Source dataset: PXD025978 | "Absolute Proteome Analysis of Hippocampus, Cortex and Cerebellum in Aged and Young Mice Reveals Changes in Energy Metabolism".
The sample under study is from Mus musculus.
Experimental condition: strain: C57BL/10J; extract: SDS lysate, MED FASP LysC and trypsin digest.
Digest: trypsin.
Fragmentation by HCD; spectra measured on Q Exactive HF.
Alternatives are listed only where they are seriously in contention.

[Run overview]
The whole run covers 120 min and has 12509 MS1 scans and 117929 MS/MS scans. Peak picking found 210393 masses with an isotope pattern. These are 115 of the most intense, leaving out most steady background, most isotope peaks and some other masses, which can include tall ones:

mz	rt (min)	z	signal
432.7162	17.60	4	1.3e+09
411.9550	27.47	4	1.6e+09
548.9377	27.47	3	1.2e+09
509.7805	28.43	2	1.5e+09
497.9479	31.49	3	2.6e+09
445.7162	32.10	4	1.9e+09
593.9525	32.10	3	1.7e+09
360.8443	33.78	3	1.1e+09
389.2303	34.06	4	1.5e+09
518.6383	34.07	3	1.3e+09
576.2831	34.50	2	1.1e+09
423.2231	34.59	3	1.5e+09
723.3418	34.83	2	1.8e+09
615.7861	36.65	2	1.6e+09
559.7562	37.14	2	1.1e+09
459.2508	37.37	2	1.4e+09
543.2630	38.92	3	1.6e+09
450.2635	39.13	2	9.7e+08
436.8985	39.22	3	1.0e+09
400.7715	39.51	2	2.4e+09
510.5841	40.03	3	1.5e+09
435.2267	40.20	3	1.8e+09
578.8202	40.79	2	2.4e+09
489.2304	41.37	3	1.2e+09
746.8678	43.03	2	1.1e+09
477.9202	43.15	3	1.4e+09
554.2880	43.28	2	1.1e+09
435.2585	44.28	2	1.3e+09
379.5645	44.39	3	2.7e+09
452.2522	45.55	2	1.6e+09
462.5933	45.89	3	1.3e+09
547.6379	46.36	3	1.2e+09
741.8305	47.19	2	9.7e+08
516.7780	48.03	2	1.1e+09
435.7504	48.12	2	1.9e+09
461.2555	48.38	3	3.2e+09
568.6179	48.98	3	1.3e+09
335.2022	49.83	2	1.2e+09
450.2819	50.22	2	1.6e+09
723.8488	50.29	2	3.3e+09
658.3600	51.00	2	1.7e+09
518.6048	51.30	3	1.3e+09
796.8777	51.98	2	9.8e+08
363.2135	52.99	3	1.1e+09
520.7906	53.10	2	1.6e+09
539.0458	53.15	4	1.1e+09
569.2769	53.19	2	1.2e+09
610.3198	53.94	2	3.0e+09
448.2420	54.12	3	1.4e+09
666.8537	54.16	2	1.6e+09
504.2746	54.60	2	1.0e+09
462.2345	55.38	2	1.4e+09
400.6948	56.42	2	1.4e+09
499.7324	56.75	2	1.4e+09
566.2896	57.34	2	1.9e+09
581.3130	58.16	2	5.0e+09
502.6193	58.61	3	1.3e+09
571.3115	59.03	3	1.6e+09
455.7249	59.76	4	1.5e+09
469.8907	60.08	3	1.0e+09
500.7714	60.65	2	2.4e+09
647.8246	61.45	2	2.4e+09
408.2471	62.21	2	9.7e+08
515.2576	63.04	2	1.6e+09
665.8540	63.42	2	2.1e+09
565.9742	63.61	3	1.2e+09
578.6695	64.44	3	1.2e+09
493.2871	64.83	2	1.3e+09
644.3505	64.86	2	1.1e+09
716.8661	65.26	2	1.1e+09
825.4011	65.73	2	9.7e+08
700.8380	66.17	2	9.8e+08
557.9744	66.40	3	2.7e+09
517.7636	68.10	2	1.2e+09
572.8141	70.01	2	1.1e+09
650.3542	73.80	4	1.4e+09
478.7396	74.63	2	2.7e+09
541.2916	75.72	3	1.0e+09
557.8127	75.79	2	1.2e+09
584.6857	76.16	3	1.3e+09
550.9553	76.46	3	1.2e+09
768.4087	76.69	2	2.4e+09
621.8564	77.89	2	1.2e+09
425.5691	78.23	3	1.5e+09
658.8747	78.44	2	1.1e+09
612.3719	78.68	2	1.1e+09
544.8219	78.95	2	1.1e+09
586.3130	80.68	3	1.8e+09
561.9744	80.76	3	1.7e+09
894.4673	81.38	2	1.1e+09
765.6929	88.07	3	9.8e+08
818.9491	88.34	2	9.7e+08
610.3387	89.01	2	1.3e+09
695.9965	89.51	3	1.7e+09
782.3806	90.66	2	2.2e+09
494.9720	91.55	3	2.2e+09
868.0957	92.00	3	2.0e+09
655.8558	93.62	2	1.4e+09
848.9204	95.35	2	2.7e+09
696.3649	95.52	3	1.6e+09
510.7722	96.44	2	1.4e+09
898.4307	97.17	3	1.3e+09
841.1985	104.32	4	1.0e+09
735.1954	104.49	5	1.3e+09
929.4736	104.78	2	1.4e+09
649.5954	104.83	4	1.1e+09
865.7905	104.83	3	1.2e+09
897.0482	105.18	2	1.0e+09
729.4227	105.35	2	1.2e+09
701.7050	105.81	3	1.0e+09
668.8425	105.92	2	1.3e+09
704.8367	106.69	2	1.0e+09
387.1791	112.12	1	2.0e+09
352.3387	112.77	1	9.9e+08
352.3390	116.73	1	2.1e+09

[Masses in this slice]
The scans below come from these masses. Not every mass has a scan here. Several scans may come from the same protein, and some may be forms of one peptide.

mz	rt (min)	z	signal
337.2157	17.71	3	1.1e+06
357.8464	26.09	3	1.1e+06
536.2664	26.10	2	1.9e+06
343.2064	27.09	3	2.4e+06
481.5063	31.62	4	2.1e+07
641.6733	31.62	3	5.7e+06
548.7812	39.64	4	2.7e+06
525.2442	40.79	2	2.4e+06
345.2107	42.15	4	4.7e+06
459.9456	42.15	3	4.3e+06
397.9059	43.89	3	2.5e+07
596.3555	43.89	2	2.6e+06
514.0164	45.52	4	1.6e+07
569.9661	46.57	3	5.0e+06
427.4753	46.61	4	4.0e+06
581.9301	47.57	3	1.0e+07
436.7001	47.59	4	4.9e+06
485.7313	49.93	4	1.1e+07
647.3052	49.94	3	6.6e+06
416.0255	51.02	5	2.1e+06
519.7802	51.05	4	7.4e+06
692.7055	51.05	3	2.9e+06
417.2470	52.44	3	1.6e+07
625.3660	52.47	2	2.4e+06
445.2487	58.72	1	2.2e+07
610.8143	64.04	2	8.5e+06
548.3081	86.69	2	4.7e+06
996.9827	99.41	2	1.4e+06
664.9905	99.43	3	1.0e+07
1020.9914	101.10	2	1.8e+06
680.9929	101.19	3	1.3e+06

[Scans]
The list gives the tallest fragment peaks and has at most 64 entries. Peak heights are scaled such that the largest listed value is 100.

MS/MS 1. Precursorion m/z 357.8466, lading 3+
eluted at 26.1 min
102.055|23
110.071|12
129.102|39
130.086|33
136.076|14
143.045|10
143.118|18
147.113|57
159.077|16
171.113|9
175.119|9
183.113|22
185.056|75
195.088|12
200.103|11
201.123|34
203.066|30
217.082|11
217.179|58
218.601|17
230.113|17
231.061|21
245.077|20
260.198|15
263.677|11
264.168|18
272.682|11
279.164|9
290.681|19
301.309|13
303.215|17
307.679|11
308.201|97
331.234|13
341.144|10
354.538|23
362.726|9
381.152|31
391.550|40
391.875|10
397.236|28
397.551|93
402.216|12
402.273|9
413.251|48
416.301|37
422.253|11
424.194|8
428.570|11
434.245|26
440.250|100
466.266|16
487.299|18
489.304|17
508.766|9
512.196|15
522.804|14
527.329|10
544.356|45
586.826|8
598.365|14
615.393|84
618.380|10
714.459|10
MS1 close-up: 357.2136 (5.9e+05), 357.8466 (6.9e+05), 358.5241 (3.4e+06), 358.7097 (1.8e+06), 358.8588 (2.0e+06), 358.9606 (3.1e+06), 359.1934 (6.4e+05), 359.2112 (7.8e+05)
Peak assignments:
147.113 y1 +K
260.198 y2 +L
331.234 y3 +A
402.273 y4 +A
489.304 y5 +S
195.088 b2 +GH
381.152 b4 +AD
512.196 b5 +M
129.102 y1-H2O
130.086 y1-NH3
110.071 immonium H
Match: GHADMASAALK (prob. 0.90)
Source protein: Glycerophosphodiester phosphodiesterase 1 (Gde1, Q9JL56)
Looks chimeric with: DDEVAQLRK/3 at m/z 358.52, with b2 231.061, y2 303.215, y3 416.301, y4 544.356, y5 615.393, y6 714.459

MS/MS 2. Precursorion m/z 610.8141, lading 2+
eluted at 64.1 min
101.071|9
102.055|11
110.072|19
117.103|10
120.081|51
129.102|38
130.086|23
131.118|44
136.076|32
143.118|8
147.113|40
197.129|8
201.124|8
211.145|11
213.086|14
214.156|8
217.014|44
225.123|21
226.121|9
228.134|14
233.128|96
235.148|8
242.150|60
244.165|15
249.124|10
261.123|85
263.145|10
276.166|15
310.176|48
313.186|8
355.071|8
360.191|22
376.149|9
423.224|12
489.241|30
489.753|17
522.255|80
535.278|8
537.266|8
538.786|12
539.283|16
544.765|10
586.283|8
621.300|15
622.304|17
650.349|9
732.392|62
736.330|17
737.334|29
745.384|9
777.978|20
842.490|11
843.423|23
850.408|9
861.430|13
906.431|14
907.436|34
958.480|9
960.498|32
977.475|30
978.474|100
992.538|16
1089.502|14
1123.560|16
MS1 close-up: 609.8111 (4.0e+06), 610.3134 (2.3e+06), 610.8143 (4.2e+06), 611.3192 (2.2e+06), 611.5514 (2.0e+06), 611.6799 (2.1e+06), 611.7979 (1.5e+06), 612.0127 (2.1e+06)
Peak assignments:
147.113 y1 +K
310.176 y2 +Y
522.255 y4 +PD
732.392 y6 +PL
861.430 y7 +E
960.498 y8 +V
1123.560 y9 +Y
261.123 b2 +PY
360.191 b3 +V
586.283 b5 +EP
129.102 y1-H2O
130.086 y1-NH3
843.423 y7-H2O
233.128 a2
211.145 int. PL
213.086 int. PD
376.149 int. PDY
423.224 int. PLPD
102.055 immonium E
136.076 immonium Y
Match: PYVEPLPDYK (prob. 0.99)
Source protein: Serine/threonine-protein kinase MARK2 (Mark2, Q05512)

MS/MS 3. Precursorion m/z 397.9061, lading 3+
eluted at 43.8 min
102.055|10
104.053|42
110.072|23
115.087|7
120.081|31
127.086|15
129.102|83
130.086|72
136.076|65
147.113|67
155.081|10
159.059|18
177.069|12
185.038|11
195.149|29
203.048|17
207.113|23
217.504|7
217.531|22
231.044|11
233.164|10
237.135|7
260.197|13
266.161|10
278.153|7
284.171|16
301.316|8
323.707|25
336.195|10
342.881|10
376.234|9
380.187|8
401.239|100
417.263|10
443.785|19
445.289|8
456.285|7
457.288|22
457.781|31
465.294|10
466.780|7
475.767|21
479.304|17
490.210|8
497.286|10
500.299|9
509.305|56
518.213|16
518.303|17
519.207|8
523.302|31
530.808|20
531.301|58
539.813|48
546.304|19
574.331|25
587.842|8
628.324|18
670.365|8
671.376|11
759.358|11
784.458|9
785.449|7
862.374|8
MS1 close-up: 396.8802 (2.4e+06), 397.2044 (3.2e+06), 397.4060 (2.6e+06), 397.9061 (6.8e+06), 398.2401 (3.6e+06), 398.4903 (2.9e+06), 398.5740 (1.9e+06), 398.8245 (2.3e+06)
Peak assignments:
147.113 y1 +K
278.153 y2 +M
323.707 y5(2+) +VRI
539.813 y8(2+) +FRE
417.263 b3 +LFR
546.304 b4 +E
401.239 b6(2+) +VR
457.781 b7(2+) +I
523.302 b8(2+) +M
129.102 y1-H2O
130.086 y1-NH3
530.808 y8-H2O(2+)
531.301 y8-NH3(2+)
233.164 a2
500.299 int. VRIM
102.055 immonium E
104.053 immonium M
120.081 immonium F
Match: LFREVRIMK (prob. 0.99)
Source protein: Serine/threonine-protein kinase MARK2 (Mark2, Q05512) (or a close relative)

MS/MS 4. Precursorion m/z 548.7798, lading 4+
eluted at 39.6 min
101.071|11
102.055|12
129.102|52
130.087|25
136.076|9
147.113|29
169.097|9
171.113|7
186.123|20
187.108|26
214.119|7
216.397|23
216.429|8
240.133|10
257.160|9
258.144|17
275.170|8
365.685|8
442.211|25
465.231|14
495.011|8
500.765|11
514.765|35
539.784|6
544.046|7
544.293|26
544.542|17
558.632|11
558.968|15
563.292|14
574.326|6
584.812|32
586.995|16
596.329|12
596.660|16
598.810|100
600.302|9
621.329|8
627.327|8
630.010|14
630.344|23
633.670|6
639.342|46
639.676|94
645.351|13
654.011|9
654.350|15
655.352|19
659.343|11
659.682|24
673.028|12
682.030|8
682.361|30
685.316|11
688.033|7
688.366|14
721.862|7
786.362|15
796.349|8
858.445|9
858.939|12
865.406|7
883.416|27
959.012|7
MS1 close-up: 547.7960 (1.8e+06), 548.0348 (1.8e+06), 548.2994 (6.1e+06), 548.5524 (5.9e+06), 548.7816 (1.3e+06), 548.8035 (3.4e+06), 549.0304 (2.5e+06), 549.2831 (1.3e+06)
Peak assignments:
147.113 y1 +K
685.316 y6
786.362 y7 +T
883.416 y8 +P
442.211 y8(2+)
365.685 b6(2+)
465.231 b8(2+) +QA
514.765 b9(2+) +V
563.292 b10(2+) +P
598.810 b11(2+) +A
655.352 b12(2+) +I
129.102 y1-H2O
130.087 y1-NH3
865.406 y8-H2O
659.343 y13-NH3(2+)
101.071 a1
136.076 immonium Y
Match: QRRSSDQAVPAIPTSNSYSK (prob. 0.90)
Source protein: Serine/threonine-protein kinase MARK2 (Mark2, Q05512)

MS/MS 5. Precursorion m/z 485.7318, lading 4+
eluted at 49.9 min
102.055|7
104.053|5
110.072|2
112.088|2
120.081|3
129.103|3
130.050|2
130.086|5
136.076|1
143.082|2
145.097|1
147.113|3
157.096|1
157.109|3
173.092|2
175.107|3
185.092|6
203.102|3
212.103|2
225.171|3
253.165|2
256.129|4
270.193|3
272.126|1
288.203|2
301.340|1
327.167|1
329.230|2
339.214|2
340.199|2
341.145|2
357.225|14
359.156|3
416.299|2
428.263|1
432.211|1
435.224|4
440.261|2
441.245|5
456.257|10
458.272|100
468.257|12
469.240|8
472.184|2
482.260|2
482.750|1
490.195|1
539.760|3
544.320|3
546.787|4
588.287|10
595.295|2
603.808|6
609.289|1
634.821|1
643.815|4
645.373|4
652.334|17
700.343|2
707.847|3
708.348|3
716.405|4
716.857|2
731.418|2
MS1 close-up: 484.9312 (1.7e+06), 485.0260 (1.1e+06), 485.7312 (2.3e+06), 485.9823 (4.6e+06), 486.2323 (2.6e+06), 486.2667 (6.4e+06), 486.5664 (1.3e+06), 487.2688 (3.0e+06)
Peak assignments:
147.113 y1 +K
416.299 y3 +IR
482.260 y7(2+)
546.787 y8(2+) +E
603.808 y9(2+) +N
652.334 y10(2+) +P
435.224 y10(3+)
716.857 y11(2+) +E
203.102 b2 +TT
129.103 y1-H2O
130.086 y1-NH3
595.295 y9-NH3(2+)
643.815 y10-NH3(2+)
707.847 y11-H2O(2+)
708.348 y11-NH3(2+)
185.092 b2-H2O
272.126 b3-H2O
359.156 b4-H2O
490.195 b5-H2O
175.107 a2
341.145 int. EPN
472.184 int. MEPN
102.055 immonium E
104.053 immonium M
112.088 immonium R-NH3
Match: TTSSMEPNEMMREIRK (prob. 0.99)
Source protein: Serine/threonine-protein kinase MARK2 (Mark2, Q05512)

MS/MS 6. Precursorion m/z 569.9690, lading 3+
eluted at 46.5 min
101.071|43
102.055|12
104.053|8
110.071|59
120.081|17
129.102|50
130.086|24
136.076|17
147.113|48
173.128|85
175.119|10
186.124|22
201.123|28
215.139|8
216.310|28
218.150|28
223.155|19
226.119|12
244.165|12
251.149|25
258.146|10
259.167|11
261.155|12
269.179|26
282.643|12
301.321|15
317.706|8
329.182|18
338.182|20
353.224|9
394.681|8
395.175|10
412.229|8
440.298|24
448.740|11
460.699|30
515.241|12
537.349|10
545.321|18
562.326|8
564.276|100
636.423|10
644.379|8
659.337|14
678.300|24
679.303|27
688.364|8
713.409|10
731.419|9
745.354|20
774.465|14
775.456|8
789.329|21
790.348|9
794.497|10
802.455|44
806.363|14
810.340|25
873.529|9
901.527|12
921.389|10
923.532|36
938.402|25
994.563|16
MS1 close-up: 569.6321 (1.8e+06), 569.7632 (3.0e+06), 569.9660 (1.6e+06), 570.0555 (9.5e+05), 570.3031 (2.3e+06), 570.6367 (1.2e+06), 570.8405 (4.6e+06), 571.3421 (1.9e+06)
Peak assignments:
147.113 y1 +K
412.229 y3 +HQ
515.241 y4 +C
678.300 y5 +Y
806.363 y6 +Q
545.321 b4
644.379 b5 +V
731.419 b6 +S
802.455 b7 +A
901.527 b8 +V
129.102 y1-H2O
130.086 y1-NH3
258.146 y2-NH3
789.329 y6-NH3
395.175 y6-NH3(2+)
713.409 b6-H2O
774.465 a7
873.529 a8
101.071 immonium Q
110.071 immonium H
120.081 immonium F
136.076 immonium Y
679.303 y5+i
Match: FRQIVSAVQYCHQK isolated at M+1 (prob. 0.90)
Source protein: Serine/threonine-protein kinase MARK2 (Mark2, Q05512) (or a close relative)

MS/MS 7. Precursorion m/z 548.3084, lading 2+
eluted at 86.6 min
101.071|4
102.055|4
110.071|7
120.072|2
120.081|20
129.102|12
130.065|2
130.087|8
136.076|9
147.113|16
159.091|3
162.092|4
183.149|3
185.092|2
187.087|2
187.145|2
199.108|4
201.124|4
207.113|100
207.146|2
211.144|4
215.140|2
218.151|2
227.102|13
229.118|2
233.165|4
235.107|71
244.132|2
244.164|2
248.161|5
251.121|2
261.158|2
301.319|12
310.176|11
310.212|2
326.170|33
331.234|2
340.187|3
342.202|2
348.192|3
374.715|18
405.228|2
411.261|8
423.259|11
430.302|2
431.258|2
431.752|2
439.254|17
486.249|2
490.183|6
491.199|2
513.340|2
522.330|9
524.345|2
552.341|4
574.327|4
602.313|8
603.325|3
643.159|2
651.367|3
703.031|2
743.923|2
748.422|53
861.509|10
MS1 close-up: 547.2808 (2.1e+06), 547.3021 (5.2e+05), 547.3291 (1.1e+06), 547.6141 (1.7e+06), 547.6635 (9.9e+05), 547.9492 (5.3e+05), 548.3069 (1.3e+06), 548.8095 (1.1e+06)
Peak assignments:
147.113 y1 +K
310.176 y2 +Y
423.259 y3 +I
522.330 y4 +V
651.367 y5 +E
748.422 y6 +P
374.715 y6(2+)
861.509 y7 +L
431.258 y7(2+)
235.107 b2 +SF
348.192 b3 +L
129.102 y1-H2O
130.087 y1-NH3
207.113 a2
183.149 int. LP-CO
199.108 int. PE-CO
201.124 int. EV-CO
211.144 int. LP
227.102 int. PE
229.118 int. EV
233.165 int. FL-CO
261.158 int. FL
326.170 int. PEV
340.187 int. LPE
342.202 int. EVI
439.254 int. LPEV
102.055 immonium E
120.081 immonium F
136.076 immonium Y
Match: SFLPEVIYK (prob. 0.99)
Source protein: Glycerophosphodiester phosphodiesterase 1 (Gde1, Q9JL56)

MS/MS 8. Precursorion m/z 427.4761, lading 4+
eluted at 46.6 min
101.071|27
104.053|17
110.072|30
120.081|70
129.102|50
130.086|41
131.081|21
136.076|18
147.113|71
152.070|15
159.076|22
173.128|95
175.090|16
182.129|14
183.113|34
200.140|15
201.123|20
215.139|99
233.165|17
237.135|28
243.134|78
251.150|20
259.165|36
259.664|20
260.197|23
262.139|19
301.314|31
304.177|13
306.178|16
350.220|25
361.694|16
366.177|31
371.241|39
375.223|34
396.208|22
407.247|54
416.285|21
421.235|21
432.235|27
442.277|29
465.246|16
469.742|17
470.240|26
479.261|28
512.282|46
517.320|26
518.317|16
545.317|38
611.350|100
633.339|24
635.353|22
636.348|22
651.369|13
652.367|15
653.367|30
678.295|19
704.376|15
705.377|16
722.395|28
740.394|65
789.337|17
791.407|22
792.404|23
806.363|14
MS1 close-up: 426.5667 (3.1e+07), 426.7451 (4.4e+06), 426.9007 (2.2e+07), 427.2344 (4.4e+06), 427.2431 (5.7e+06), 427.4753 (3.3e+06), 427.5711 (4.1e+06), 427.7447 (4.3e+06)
Peak assignments:
147.113 y1 +K
678.295 y5
806.363 y6 +Q
304.177 b2 +FR
432.235 b3 +Q
545.317 b4 +I
129.102 y1-H2O
130.086 y1-NH3
789.337 y6-NH3
101.071 immonium Q
110.072 immonium H
120.081 immonium F
136.076 immonium Y
Match: FRQIVSAVQYCHQK (prob. 0.90)
Source protein: Serine/threonine-protein kinase MARK2 (Mark2, Q05512) (or a close relative)

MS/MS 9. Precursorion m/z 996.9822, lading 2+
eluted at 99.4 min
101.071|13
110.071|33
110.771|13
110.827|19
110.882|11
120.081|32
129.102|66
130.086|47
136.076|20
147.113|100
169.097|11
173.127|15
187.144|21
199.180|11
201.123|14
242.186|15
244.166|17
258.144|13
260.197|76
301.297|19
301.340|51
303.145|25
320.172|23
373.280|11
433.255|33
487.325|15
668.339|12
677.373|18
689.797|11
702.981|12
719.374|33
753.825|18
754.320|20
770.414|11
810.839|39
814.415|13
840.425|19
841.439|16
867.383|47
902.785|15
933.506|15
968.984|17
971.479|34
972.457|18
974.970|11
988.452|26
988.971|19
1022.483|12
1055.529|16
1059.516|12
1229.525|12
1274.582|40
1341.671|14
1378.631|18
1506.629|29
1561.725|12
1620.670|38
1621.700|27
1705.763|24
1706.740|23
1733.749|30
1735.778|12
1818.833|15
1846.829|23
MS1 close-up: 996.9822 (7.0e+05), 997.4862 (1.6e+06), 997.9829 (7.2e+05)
Peak assignments:
147.113 y1 +K
260.197 y2 +L
373.280 y3 +L
487.325 y4 +N
719.374 y6 +CE
1022.483 y9 +STD
320.172 b2 +YR
433.255 b3 +I
677.373 b5 +PF
840.425 b6 +Y
971.479 b7 +M
1274.582 b10 +STD
1506.629 b12 +CE
753.825 b12(2+)
1620.670 b13 +N
810.839 b13(2+)
1733.749 b14 +L
867.383 b14(2+)
1846.829 b15 +L
129.102 y1-H2O
130.086 y1-NH3
242.186 y2-H2O
303.145 b2-NH3
1705.763 a14
988.452 precursor-NH3(2+)
120.081 immonium F
136.076 immonium Y
754.320 b12(2+)+i
Match: YRIPFYMSTDCENLLK (prob. 0.99)
Source protein: Serine/threonine-protein kinase MARK2 (Mark2, Q05512) (or a close relative)

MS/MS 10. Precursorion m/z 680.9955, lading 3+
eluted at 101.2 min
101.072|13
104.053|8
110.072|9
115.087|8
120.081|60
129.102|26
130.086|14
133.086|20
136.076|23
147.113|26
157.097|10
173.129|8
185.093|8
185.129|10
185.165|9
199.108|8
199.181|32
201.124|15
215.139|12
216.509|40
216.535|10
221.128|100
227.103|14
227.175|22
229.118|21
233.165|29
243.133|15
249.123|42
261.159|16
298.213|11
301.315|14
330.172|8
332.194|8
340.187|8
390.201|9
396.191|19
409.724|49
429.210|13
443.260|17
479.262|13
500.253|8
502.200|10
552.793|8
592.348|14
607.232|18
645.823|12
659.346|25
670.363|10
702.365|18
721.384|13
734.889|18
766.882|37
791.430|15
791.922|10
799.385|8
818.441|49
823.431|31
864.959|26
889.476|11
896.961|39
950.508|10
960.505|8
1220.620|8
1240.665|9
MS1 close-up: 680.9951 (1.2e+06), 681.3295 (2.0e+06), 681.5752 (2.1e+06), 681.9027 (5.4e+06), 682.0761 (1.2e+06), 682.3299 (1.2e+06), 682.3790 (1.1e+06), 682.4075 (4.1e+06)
Peak assignments:
147.113 y1 +K
332.194 y3 +QG
479.262 y4 +F
592.348 y5 +L
721.384 y6 +E
818.441 y7 +P
409.724 y7(2+)
889.476 y8 +A
960.505 y9 +A
1220.620 y11 +PY
659.346 y12(2+) +P
229.118 b2 +LD
129.102 y1-H2O
130.086 y1-NH3
201.124 a2
340.187 int. PEL
390.201 int. ELF
429.210 int. PPYA
500.253 int. PPYAA
101.072 immonium Q
120.081 immonium F
136.076 immonium Y
Match: LDTFCGSPPYAAPELFQGK (prob. 0.99)
Source protein: Serine/threonine-protein kinase MARK2 (Mark2, Q05512) (or a close relative)

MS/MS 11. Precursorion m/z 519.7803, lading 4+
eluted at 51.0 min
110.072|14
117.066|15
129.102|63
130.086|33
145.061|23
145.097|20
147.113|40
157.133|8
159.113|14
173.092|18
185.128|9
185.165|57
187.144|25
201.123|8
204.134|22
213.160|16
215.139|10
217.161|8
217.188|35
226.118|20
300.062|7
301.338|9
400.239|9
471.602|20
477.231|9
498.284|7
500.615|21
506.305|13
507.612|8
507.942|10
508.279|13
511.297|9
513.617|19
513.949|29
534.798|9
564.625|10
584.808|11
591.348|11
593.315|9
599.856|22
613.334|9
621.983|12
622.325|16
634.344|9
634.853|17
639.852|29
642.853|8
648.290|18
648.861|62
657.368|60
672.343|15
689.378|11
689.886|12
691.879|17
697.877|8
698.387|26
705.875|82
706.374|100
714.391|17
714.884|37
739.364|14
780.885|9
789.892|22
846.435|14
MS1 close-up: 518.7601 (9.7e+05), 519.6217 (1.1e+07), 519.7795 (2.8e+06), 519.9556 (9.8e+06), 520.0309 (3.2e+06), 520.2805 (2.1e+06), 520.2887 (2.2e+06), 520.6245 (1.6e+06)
Peak assignments:
147.113 y1 +K
204.134 y2 +G
477.231 y5 +TGD
739.364 y13(2+)
789.892 y14(2+) +T
846.435 y15(2+) +L
564.625 y15(3+)
621.983 y17(3+) +TA
213.160 b2 +VI
129.102 y1-H2O
130.086 y1-NH3
780.885 y14-H2O(2+)
185.165 a2
110.072 immonium H
Match: VITALTHRPWSLSHTGDGK (prob. 0.90)
Source protein: Glycerophosphodiester phosphodiesterase 1 (Gde1, Q9JL56)

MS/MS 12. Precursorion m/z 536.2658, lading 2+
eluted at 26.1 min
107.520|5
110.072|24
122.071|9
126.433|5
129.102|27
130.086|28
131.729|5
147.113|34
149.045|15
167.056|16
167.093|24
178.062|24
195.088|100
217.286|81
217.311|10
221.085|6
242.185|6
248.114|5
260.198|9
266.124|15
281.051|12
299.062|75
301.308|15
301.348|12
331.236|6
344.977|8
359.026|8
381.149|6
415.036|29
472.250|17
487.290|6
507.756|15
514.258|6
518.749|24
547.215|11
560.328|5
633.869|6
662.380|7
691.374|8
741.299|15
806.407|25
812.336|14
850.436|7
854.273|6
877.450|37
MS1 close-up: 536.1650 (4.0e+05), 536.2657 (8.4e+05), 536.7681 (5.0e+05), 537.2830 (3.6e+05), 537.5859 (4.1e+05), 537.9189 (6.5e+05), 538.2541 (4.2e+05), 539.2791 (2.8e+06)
The same neutral mass as scan 1, in a different charge state and at about the same time. Recurring here: that scan's b2, b4, y1, y2 and y3.
Peak assignments:
147.113 y1 +K
260.198 y2 +L
331.236 y3 +A
691.374 y7
806.407 y8 +D
877.450 y9 +A
507.756 y10(2+) +H
195.088 b2 +GH
266.124 b3 +A
381.149 b4 +D
741.299 b8
812.336 b9 +A
129.102 y1-H2O
130.086 y1-NH3
242.185 y2-H2O
248.114 b3-H2O
167.093 a2
110.072 immonium H
Match: GHADMASAALK (prob. 0.99)
Source protein: Glycerophosphodiester phosphodiesterase 1 (Gde1, Q9JL56)

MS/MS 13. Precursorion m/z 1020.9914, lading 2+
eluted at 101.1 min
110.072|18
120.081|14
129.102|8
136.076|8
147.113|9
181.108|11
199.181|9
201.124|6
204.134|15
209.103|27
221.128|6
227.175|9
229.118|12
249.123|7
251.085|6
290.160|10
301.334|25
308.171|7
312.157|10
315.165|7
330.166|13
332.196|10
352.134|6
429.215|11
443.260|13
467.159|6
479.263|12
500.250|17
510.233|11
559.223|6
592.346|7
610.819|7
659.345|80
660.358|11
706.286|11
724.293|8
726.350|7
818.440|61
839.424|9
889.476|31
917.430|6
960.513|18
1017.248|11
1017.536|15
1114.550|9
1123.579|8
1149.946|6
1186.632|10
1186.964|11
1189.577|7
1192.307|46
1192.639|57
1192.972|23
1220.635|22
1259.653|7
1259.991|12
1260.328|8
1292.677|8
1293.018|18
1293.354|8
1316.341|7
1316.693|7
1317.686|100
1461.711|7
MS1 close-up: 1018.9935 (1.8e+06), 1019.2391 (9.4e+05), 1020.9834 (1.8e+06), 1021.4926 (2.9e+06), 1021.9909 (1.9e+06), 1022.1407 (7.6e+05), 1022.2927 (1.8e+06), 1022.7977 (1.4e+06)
The same neutral mass as scan 10, at another charge and at about the same time. The peaks in common include scan 10's y3, y4, y5, y7, y8, y9, y11 and y12(2+).
Peak assignments:
147.113 y1 +K
204.134 y2 +G
332.196 y3 +Q
479.263 y4 +F
592.346 y5 +L
818.440 y7 +PE
889.476 y8 +A
960.513 y9 +A
1123.579 y10 +Y
1220.635 y11 +P
610.819 y11(2+)
1317.686 y12 +P
659.345 y12(2+)
229.118 b2 +LD
330.166 b3 +T
724.293 b7
129.102 y1-H2O
315.165 y3-NH3
312.157 b3-H2O
706.286 b7-H2O
201.124 a2
221.128 int. TF-CO
249.123 int. TF
251.085 int. FC
352.134 int. TFC
429.215 int. PPYA
467.159 int. DTFC
500.250 int. PPYAA
120.081 immonium F
136.076 immonium Y
Match: LDTFCGSPPYAAPELFQGK (prob. 0.99)
Source protein: Serine/threonine-protein kinase MARK2 (Mark2, Q05512) (or a close relative)

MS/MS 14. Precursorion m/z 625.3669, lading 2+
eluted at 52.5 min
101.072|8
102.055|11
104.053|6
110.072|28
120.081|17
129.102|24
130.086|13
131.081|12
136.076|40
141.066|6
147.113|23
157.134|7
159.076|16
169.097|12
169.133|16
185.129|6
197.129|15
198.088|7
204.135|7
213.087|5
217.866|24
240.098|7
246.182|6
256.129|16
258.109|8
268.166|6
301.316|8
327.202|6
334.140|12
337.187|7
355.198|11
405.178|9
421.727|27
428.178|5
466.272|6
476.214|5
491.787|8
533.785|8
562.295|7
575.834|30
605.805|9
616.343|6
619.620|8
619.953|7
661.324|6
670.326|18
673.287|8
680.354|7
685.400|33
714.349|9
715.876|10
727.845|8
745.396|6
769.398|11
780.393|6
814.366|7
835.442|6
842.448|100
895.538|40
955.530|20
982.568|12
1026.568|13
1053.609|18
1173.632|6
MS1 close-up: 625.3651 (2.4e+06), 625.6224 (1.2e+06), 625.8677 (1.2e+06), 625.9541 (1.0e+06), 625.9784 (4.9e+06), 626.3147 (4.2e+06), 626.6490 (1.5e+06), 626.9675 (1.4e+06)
Peak assignments:
147.113 y1 +K
685.400 y6
895.538 y8 +PL
982.568 y9 +S
491.787 y9(2+)
1053.609 y10 +A
575.834 y11(2+) +P
197.129 b2 +VP
268.166 b3 +A
355.198 b4 +S
129.102 y1-H2O
130.086 y1-NH3
337.187 b4-H2O
169.133 a2
327.202 a4
256.129 int. PAS
Match: VPASPLPGLDRK (prob. 0.99)
Source protein: Serine/threonine-protein kinase MARK2 (Mark2, Q05512)

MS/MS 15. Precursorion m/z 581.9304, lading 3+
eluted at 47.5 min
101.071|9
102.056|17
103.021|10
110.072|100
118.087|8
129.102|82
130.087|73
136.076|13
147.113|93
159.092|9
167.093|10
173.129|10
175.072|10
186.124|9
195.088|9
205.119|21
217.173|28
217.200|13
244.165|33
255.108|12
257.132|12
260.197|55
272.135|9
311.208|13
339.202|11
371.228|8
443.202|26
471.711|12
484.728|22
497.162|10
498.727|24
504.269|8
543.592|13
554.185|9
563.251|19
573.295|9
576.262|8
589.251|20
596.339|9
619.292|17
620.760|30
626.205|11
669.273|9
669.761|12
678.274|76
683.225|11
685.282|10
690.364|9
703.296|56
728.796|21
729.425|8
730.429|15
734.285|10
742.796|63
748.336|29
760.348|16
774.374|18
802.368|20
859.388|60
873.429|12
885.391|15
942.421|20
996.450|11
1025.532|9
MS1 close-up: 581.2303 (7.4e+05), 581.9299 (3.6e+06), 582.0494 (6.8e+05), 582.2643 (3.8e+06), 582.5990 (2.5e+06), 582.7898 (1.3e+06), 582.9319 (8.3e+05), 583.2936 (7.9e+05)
Peak assignments:
147.113 y1 +K
260.197 y2 +L
504.269 y4 +DE
619.292 y5 +D
748.336 y6 +E
885.391 y7 +H
443.202 y7(2+)
942.421 y8 +G
471.711 y8(2+)
272.135 b2 +DR
589.251 b4 +WM
703.296 b5 +N
802.368 b6 +V
859.388 b7 +G
996.450 b8 +H
498.727 b8(2+)
563.251 b9(2+) +E
620.760 b10(2+) +D
678.274 b11(2+) +D
742.796 b12(2+) +E
129.102 y1-H2O
130.087 y1-NH3
371.228 y3-H2O
255.108 b2-NH3
685.282 b5-H2O
669.273 b11-H2O(2+)
669.761 b11-NH3(2+)
734.285 b12-NH3(2+)
774.374 a6
576.262 precursor-NH3(3+)
167.093 int. GH-CO
195.088 int. GH
497.162 int. HEDD
102.056 immonium E
110.072 immonium H
159.092 immonium W
Match: DRWMNVGHEDDELK (prob. 0.99)
Source protein: Serine/threonine-protein kinase MARK2 (Mark2, Q05512)

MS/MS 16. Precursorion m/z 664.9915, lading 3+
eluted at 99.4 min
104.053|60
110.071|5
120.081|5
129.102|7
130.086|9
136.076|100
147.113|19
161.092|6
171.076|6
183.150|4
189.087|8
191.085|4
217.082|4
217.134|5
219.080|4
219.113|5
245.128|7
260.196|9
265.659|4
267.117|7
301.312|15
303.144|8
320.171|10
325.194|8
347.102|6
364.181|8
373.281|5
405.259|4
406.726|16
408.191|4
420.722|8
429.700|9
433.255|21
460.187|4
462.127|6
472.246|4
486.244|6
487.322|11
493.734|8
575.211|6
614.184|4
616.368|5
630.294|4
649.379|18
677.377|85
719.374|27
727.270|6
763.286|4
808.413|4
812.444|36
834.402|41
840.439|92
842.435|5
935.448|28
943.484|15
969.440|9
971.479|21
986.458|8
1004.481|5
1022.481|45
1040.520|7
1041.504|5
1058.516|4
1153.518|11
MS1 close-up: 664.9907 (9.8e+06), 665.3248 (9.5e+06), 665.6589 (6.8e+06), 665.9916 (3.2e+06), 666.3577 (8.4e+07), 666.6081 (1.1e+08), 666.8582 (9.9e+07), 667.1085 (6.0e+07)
The same neutral mass as scan 9, in a different charge state and at about the same time. Shared peaks include that scan's b6, b7, y1, y2, y3, y4, y6 and y9.
Peak assignments:
147.113 y1 +K
260.196 y2 +L
373.281 y3 +L
487.322 y4 +N
616.368 y5 +E
719.374 y6 +C
834.402 y7 +D
935.448 y8 +T
1022.481 y9 +S
1153.518 y10 +M
320.171 b2 +YR
433.255 b3 +I
217.134 b3(2+)
265.659 b4(2+) +P
677.377 b5 +F
840.439 b6 +Y
420.722 b6(2+)
971.479 b7 +M
486.244 b7(2+)
1058.516 b8 +S
129.102 y1-H2O
130.086 y1-NH3
1004.481 y9-H2O
303.144 b2-NH3
405.259 a3
649.379 a5
812.444 a6
943.484 a7
161.092 int. ST-CO
171.076 int. ST-H2O
189.087 int. ST
191.085 int. MS-CO
217.082 int. TD
219.080 int. MS
245.128 int. PF
347.102 int. CEN
408.191 int. PFY
460.187 int. CENL
462.127 int. DCEN
104.053 immonium M
120.081 immonium F
136.076 immonium Y
Match: YRIPFYMSTDCENLLK (prob. 0.99)
Source protein: Serine/threonine-protein kinase MARK2 (Mark2, Q05512) (or a close relative)

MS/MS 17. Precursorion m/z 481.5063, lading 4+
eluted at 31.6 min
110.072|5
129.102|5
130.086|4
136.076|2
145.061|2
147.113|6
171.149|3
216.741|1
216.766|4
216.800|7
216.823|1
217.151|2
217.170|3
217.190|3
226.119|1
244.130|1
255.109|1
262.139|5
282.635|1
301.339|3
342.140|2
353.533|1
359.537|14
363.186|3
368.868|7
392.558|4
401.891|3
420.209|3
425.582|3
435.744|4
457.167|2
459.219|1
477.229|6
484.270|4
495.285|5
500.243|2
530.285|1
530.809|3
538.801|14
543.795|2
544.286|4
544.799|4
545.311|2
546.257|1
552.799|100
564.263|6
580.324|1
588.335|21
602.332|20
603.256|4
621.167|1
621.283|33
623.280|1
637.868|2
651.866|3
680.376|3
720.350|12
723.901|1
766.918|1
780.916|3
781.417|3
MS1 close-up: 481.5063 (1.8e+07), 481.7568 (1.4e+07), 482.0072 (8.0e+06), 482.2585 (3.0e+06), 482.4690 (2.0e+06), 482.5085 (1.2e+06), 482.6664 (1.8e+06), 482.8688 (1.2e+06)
Peak assignments:
147.113 y1 +K
262.139 y2 +D
363.186 y3 +T
420.209 y4 +G
477.229 y5 +G
564.263 y6 +S
282.635 y6(2+)
621.283 y7 +G
720.350 y8 +V
500.243 b4
435.744 b7(2+) +TLR
484.270 b8(2+) +P
552.799 b9(2+) +H
368.868 b9(3+)
602.332 b10(2+) +V
401.891 b10(3+)
651.866 b11(2+) +V
680.376 b12(2+) +G
723.901 b13(2+) +S
780.916 b15(2+) +GG
129.102 y1-H2O
130.086 y1-NH3
244.130 y2-H2O
459.219 y5-H2O
546.257 y6-H2O
255.109 b2-NH3
543.795 b9-H2O(2+)
544.286 b9-NH3(2+)
145.061 int. GS
110.072 immonium H
781.417 b15(2+)+i
Match: DRVETLRPHVVGSGGTDK (prob. 0.99)
Source protein: Serine/threonine-protein kinase MARK2 (Mark2, Q05512)

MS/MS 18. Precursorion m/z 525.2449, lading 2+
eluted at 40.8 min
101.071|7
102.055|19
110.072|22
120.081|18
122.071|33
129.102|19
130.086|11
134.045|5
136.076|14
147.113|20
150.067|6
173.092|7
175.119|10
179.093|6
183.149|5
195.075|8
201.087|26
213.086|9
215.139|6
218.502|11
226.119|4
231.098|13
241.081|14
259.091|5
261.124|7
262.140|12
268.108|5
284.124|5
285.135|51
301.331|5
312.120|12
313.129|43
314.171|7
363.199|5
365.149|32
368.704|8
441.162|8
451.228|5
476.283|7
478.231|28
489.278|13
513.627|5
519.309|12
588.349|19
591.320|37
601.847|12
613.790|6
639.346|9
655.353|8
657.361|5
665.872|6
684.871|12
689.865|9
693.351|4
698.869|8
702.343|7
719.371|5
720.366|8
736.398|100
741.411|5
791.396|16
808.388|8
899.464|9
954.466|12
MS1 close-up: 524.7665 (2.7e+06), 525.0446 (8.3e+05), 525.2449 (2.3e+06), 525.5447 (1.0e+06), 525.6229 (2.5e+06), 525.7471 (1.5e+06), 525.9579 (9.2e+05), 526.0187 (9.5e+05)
Peak assignments:
147.113 y1 +K
262.140 y2 +D
365.149 y3 +C
478.231 y4 +I
591.320 y5 +I
720.366 y6 +E
791.396 y7 +A
259.091 b2 +EE
129.102 y1-H2O
130.086 y1-NH3
702.343 y6-H2O
241.081 b2-H2O
312.120 b3-H2O
441.162 b4-H2O
102.055 a1
231.098 a2
314.171 int. AEI
Match: EEAEIICDK (prob. 0.99)
Source protein: N-acylneuraminate-9-phosphatase (Nanp, Q9CPT3)

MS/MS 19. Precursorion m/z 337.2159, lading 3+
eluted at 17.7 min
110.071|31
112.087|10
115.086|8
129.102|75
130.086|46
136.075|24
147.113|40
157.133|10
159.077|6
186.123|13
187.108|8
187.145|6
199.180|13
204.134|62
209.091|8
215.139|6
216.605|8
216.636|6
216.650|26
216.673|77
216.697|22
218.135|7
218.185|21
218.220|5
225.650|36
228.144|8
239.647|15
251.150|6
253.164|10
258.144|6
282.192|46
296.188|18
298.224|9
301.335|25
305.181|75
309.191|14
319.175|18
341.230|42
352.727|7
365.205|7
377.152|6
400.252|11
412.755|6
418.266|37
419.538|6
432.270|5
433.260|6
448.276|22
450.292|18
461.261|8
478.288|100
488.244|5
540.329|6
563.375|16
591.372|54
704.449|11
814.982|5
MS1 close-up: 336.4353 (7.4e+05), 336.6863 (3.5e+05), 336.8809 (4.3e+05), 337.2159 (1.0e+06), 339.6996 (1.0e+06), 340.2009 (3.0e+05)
Peak assignments:
147.113 y1 +K
204.134 y2 +G
305.181 y3 +T
418.266 y4 +L
412.755 y7(2+) +RHI
448.276 y8(2+) +A
341.230 b3 +LAR
478.288 b4 +H
239.647 b4(2+)
591.372 b5 +I
296.188 b5(2+)
704.449 b6 +L
352.727 b6(2+)
129.102 y1-H2O
130.086 y1-NH3
186.123 y2-H2O
187.108 y2-NH3
400.252 y4-H2O
461.261 b4-NH3
157.133 a2
450.292 a4
563.375 a5
159.077 int. TG
187.145 int. LT-CO
215.139 int. LT
228.144 int. AR
251.150 int. HI
365.205 int. ARH
110.071 immonium H
112.087 immonium R-NH3
Match: LARHILTGK isolated at M+1 (prob. 0.99)
Source protein: Serine/threonine-protein kinase MARK2 (Mark2, Q05512)

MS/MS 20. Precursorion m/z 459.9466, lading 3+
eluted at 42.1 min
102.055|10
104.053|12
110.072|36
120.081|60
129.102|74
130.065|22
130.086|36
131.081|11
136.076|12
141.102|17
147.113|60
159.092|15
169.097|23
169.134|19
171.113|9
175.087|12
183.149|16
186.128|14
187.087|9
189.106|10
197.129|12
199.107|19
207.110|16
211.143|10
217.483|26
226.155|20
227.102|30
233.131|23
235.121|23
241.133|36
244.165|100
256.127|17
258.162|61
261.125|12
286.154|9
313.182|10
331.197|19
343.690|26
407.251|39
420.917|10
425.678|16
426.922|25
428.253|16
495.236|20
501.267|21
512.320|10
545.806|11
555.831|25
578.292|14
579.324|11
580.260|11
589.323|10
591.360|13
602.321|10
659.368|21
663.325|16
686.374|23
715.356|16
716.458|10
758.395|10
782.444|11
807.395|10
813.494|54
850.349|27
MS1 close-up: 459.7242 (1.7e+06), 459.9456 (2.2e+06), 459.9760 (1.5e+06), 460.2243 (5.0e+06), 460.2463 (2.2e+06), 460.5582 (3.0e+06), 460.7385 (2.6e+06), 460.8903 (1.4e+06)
Relative to scan 14, this peptide measures about 128.10 Da heavier. Shared peaks include scan 14's b2 and y1. Shifted by that mass, divided by the ion's charge: scan 14's y6 to 813.494 (y7 here), y9(2+) to 555.831 (y10(2+) here).
Peak assignments:
147.113 y1 +K
813.494 y7
407.251 y7(2+)
512.320 y9(2+) +PL
555.831 y10(2+) +S
591.360 y11(2+) +A
426.922 y12(3+) +P
197.129 b2 +VP
129.102 y1-H2O
130.086 y1-NH3
169.134 a2
Match: VPASPLPGLDRKK (prob. 0.90)
Source protein: Serine/threonine-protein kinase MARK2 (Mark2, Q05512)

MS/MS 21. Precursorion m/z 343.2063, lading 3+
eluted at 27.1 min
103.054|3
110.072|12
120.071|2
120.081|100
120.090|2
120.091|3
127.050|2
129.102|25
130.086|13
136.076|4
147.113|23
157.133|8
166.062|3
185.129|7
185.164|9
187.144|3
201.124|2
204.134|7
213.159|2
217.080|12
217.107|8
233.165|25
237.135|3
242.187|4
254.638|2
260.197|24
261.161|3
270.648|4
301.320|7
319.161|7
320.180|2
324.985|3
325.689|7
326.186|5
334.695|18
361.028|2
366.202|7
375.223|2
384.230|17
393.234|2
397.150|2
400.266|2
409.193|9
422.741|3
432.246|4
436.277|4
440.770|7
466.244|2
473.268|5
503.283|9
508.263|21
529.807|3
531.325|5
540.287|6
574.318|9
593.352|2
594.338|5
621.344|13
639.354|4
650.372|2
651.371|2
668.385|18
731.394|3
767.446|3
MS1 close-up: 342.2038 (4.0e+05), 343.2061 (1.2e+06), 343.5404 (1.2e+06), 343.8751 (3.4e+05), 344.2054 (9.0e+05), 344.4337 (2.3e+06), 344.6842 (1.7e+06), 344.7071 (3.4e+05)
Peak assignments:
147.113 y1 +K
260.197 y2 +L
375.223 y3 +D
531.325 y4 +R
668.385 y5 +H
334.695 y5(2+)
767.446 y6 +V
384.230 y6(2+)
440.770 y7(2+) +I
261.161 b2 +FI
129.102 y1-H2O
130.086 y1-NH3
242.187 y2-H2O
650.372 y5-H2O
325.689 y5-H2O(2+)
326.186 y5-NH3(2+)
432.246 b7-H2O(2+)
233.165 a2
185.164 int. IV-CO
213.159 int. IV
237.135 int. VH
393.234 int. VHR
409.193 int. HRD
508.263 int. VHRD
110.072 immonium H
120.081 immonium F
Match: FIVHRDLK (prob. 0.99)
Source protein: Serine/threonine-protein kinase MARK2 (Mark2, Q05512)

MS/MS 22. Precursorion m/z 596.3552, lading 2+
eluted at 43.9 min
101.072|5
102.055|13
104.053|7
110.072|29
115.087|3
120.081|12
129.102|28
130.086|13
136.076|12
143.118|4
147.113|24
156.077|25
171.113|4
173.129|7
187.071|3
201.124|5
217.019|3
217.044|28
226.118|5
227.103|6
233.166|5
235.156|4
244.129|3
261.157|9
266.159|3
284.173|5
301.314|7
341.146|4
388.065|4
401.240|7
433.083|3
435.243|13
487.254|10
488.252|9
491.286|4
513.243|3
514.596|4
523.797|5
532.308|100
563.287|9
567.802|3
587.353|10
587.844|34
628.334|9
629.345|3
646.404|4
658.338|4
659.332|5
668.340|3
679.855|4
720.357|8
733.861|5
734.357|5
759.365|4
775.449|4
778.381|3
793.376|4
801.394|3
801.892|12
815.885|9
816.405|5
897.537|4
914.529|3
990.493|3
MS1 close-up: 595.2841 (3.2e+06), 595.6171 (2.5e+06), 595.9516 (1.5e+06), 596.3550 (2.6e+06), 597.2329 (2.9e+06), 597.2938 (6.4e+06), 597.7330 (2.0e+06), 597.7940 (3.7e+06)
Peak assignments:
147.113 y1 +K
646.404 y5
775.449 y6 +E
261.157 b2 +LF
401.240 b6(2+)
129.102 y1-H2O
130.086 y1-NH3
914.529 y7-NH3
897.537 b7-NH3
233.166 a2
587.353 precursor-H2O(2+)
587.844 precursor-NH3(2+)
102.055 immonium E
104.053 immonium M
120.081 immonium F
Match: LFREVRIMK (prob. 0.98)
Source protein: Serine/threonine-protein kinase MARK2 (Mark2, Q05512) (or a close relative)

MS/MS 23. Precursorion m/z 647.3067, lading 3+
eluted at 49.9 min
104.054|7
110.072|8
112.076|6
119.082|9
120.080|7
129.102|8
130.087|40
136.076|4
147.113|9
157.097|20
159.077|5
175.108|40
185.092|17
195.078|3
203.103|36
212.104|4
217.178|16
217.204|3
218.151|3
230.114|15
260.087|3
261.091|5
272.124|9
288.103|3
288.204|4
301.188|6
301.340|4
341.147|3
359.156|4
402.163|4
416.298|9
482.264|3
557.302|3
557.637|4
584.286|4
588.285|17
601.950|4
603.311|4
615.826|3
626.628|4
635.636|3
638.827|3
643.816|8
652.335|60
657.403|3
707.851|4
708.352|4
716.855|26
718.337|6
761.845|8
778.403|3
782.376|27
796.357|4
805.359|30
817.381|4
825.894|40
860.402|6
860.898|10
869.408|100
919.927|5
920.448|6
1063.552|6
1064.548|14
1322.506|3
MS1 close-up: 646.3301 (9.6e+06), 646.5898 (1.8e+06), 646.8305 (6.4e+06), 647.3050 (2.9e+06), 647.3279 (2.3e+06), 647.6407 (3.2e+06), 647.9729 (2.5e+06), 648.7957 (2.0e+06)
The same neutral mass as scan 5, in a different charge state and at about the same time. Shared peaks include scan 5's b2, y1, y3, y7(2+), y10(2+) and y11(2+).
Peak assignments:
147.113 y1 +K
416.298 y3 +IR
482.264 y7(2+)
652.335 y10(2+) +PNE
716.855 y11(2+) +E
782.376 y12(2+) +M
825.894 y13(2+) +S
869.408 y14(2+) +S
919.927 y15(2+) +T
203.103 b2 +TT
129.102 y1-H2O
130.087 y1-NH3
643.816 y10-NH3(2+)
707.851 y11-H2O(2+)
817.381 y13-NH3(2+)
860.402 y14-H2O(2+)
860.898 y14-NH3(2+)
185.092 b2-H2O
272.124 b3-H2O
359.156 b4-H2O
175.108 a2
212.104 int. PN
261.091 int. ME
341.147 int. EPN
104.054 immonium M
708.352 y11-H2O(2+)+i
Match: TTSSMEPNEMMREIRK (prob. 0.99)
Source protein: Serine/threonine-protein kinase MARK2 (Mark2, Q05512)

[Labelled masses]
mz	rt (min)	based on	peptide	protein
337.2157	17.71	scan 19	LARHILTGK isolated at M+1	Mark2
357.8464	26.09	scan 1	GHADMASAALK	Gde1
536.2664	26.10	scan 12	GHADMASAALK	Gde1
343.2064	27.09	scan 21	FIVHRDLK	Mark2
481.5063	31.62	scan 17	DRVETLRPHVVGSGGTDK	Mark2
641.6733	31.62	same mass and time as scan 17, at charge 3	DRVETLRPHVVGSGGTDK	Mark2
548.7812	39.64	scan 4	QRRSSDQAVPAIPTSNSYSK	Mark2
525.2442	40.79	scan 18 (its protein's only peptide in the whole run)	EEAEIICDK	Nanp (rests on one peptide)
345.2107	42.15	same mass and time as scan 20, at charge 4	VPASPLPGLDRKK	Mark2
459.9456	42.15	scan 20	VPASPLPGLDRKK	Mark2
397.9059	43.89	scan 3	LFREVRIMK	Mark2 (or a close relative)
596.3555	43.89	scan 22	LFREVRIMK	Mark2 (or a close relative)
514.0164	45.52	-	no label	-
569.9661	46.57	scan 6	FRQIVSAVQYCHQK isolated at M+1	Mark2 (or a close relative)
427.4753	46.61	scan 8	FRQIVSAVQYCHQK	Mark2 (or a close relative)
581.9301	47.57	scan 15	DRWMNVGHEDDELK	Mark2
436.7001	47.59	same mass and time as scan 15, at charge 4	DRWMNVGHEDDELK	Mark2
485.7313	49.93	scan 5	TTSSMEPNEMMREIRK	Mark2
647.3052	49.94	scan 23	TTSSMEPNEMMREIRK	Mark2
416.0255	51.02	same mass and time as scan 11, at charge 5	VITALTHRPWSLSHTGDGK	Gde1
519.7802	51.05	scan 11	VITALTHRPWSLSHTGDGK	Gde1
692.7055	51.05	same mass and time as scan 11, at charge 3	VITALTHRPWSLSHTGDGK	Gde1
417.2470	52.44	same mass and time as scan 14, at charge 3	VPASPLPGLDRK	Mark2
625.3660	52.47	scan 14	VPASPLPGLDRK	Mark2
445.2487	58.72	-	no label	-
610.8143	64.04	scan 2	PYVEPLPDYK	Mark2
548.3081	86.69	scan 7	SFLPEVIYK	Gde1
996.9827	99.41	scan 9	YRIPFYMSTDCENLLK	Mark2 (or a close relative)
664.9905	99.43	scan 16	YRIPFYMSTDCENLLK	Mark2 (or a close relative)
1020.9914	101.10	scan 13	LDTFCGSPPYAAPELFQGK	Mark2 (or a close relative)
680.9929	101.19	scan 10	LDTFCGSPPYAAPELFQGK	Mark2 (or a close relative)

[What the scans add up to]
- Scans 1, 7, 11 and 12: 3 peptides of Glycerophosphodiester phosphodiesterase 1 (Gde1, Q9JL56). These scans cover residues 177-187, 204-212 and 220-238 of its 331 residues.
- Scans 2, 3, 4, 5, 6, 8, 9, 10, 13, 14, 15, 16, 17, 19, 20, 21, 22 and 23: 13 peptides of Serine/threonine-protein kinase MARK2 (Mark2, Q05512). These scans cover residues 69-77, 97-105, 156-177, 206-224, 267-282, 301-324, 405-424, 450-462, 651-668 and 689-704 of its 776 residues. 4 of the peptides could also come from a close relative.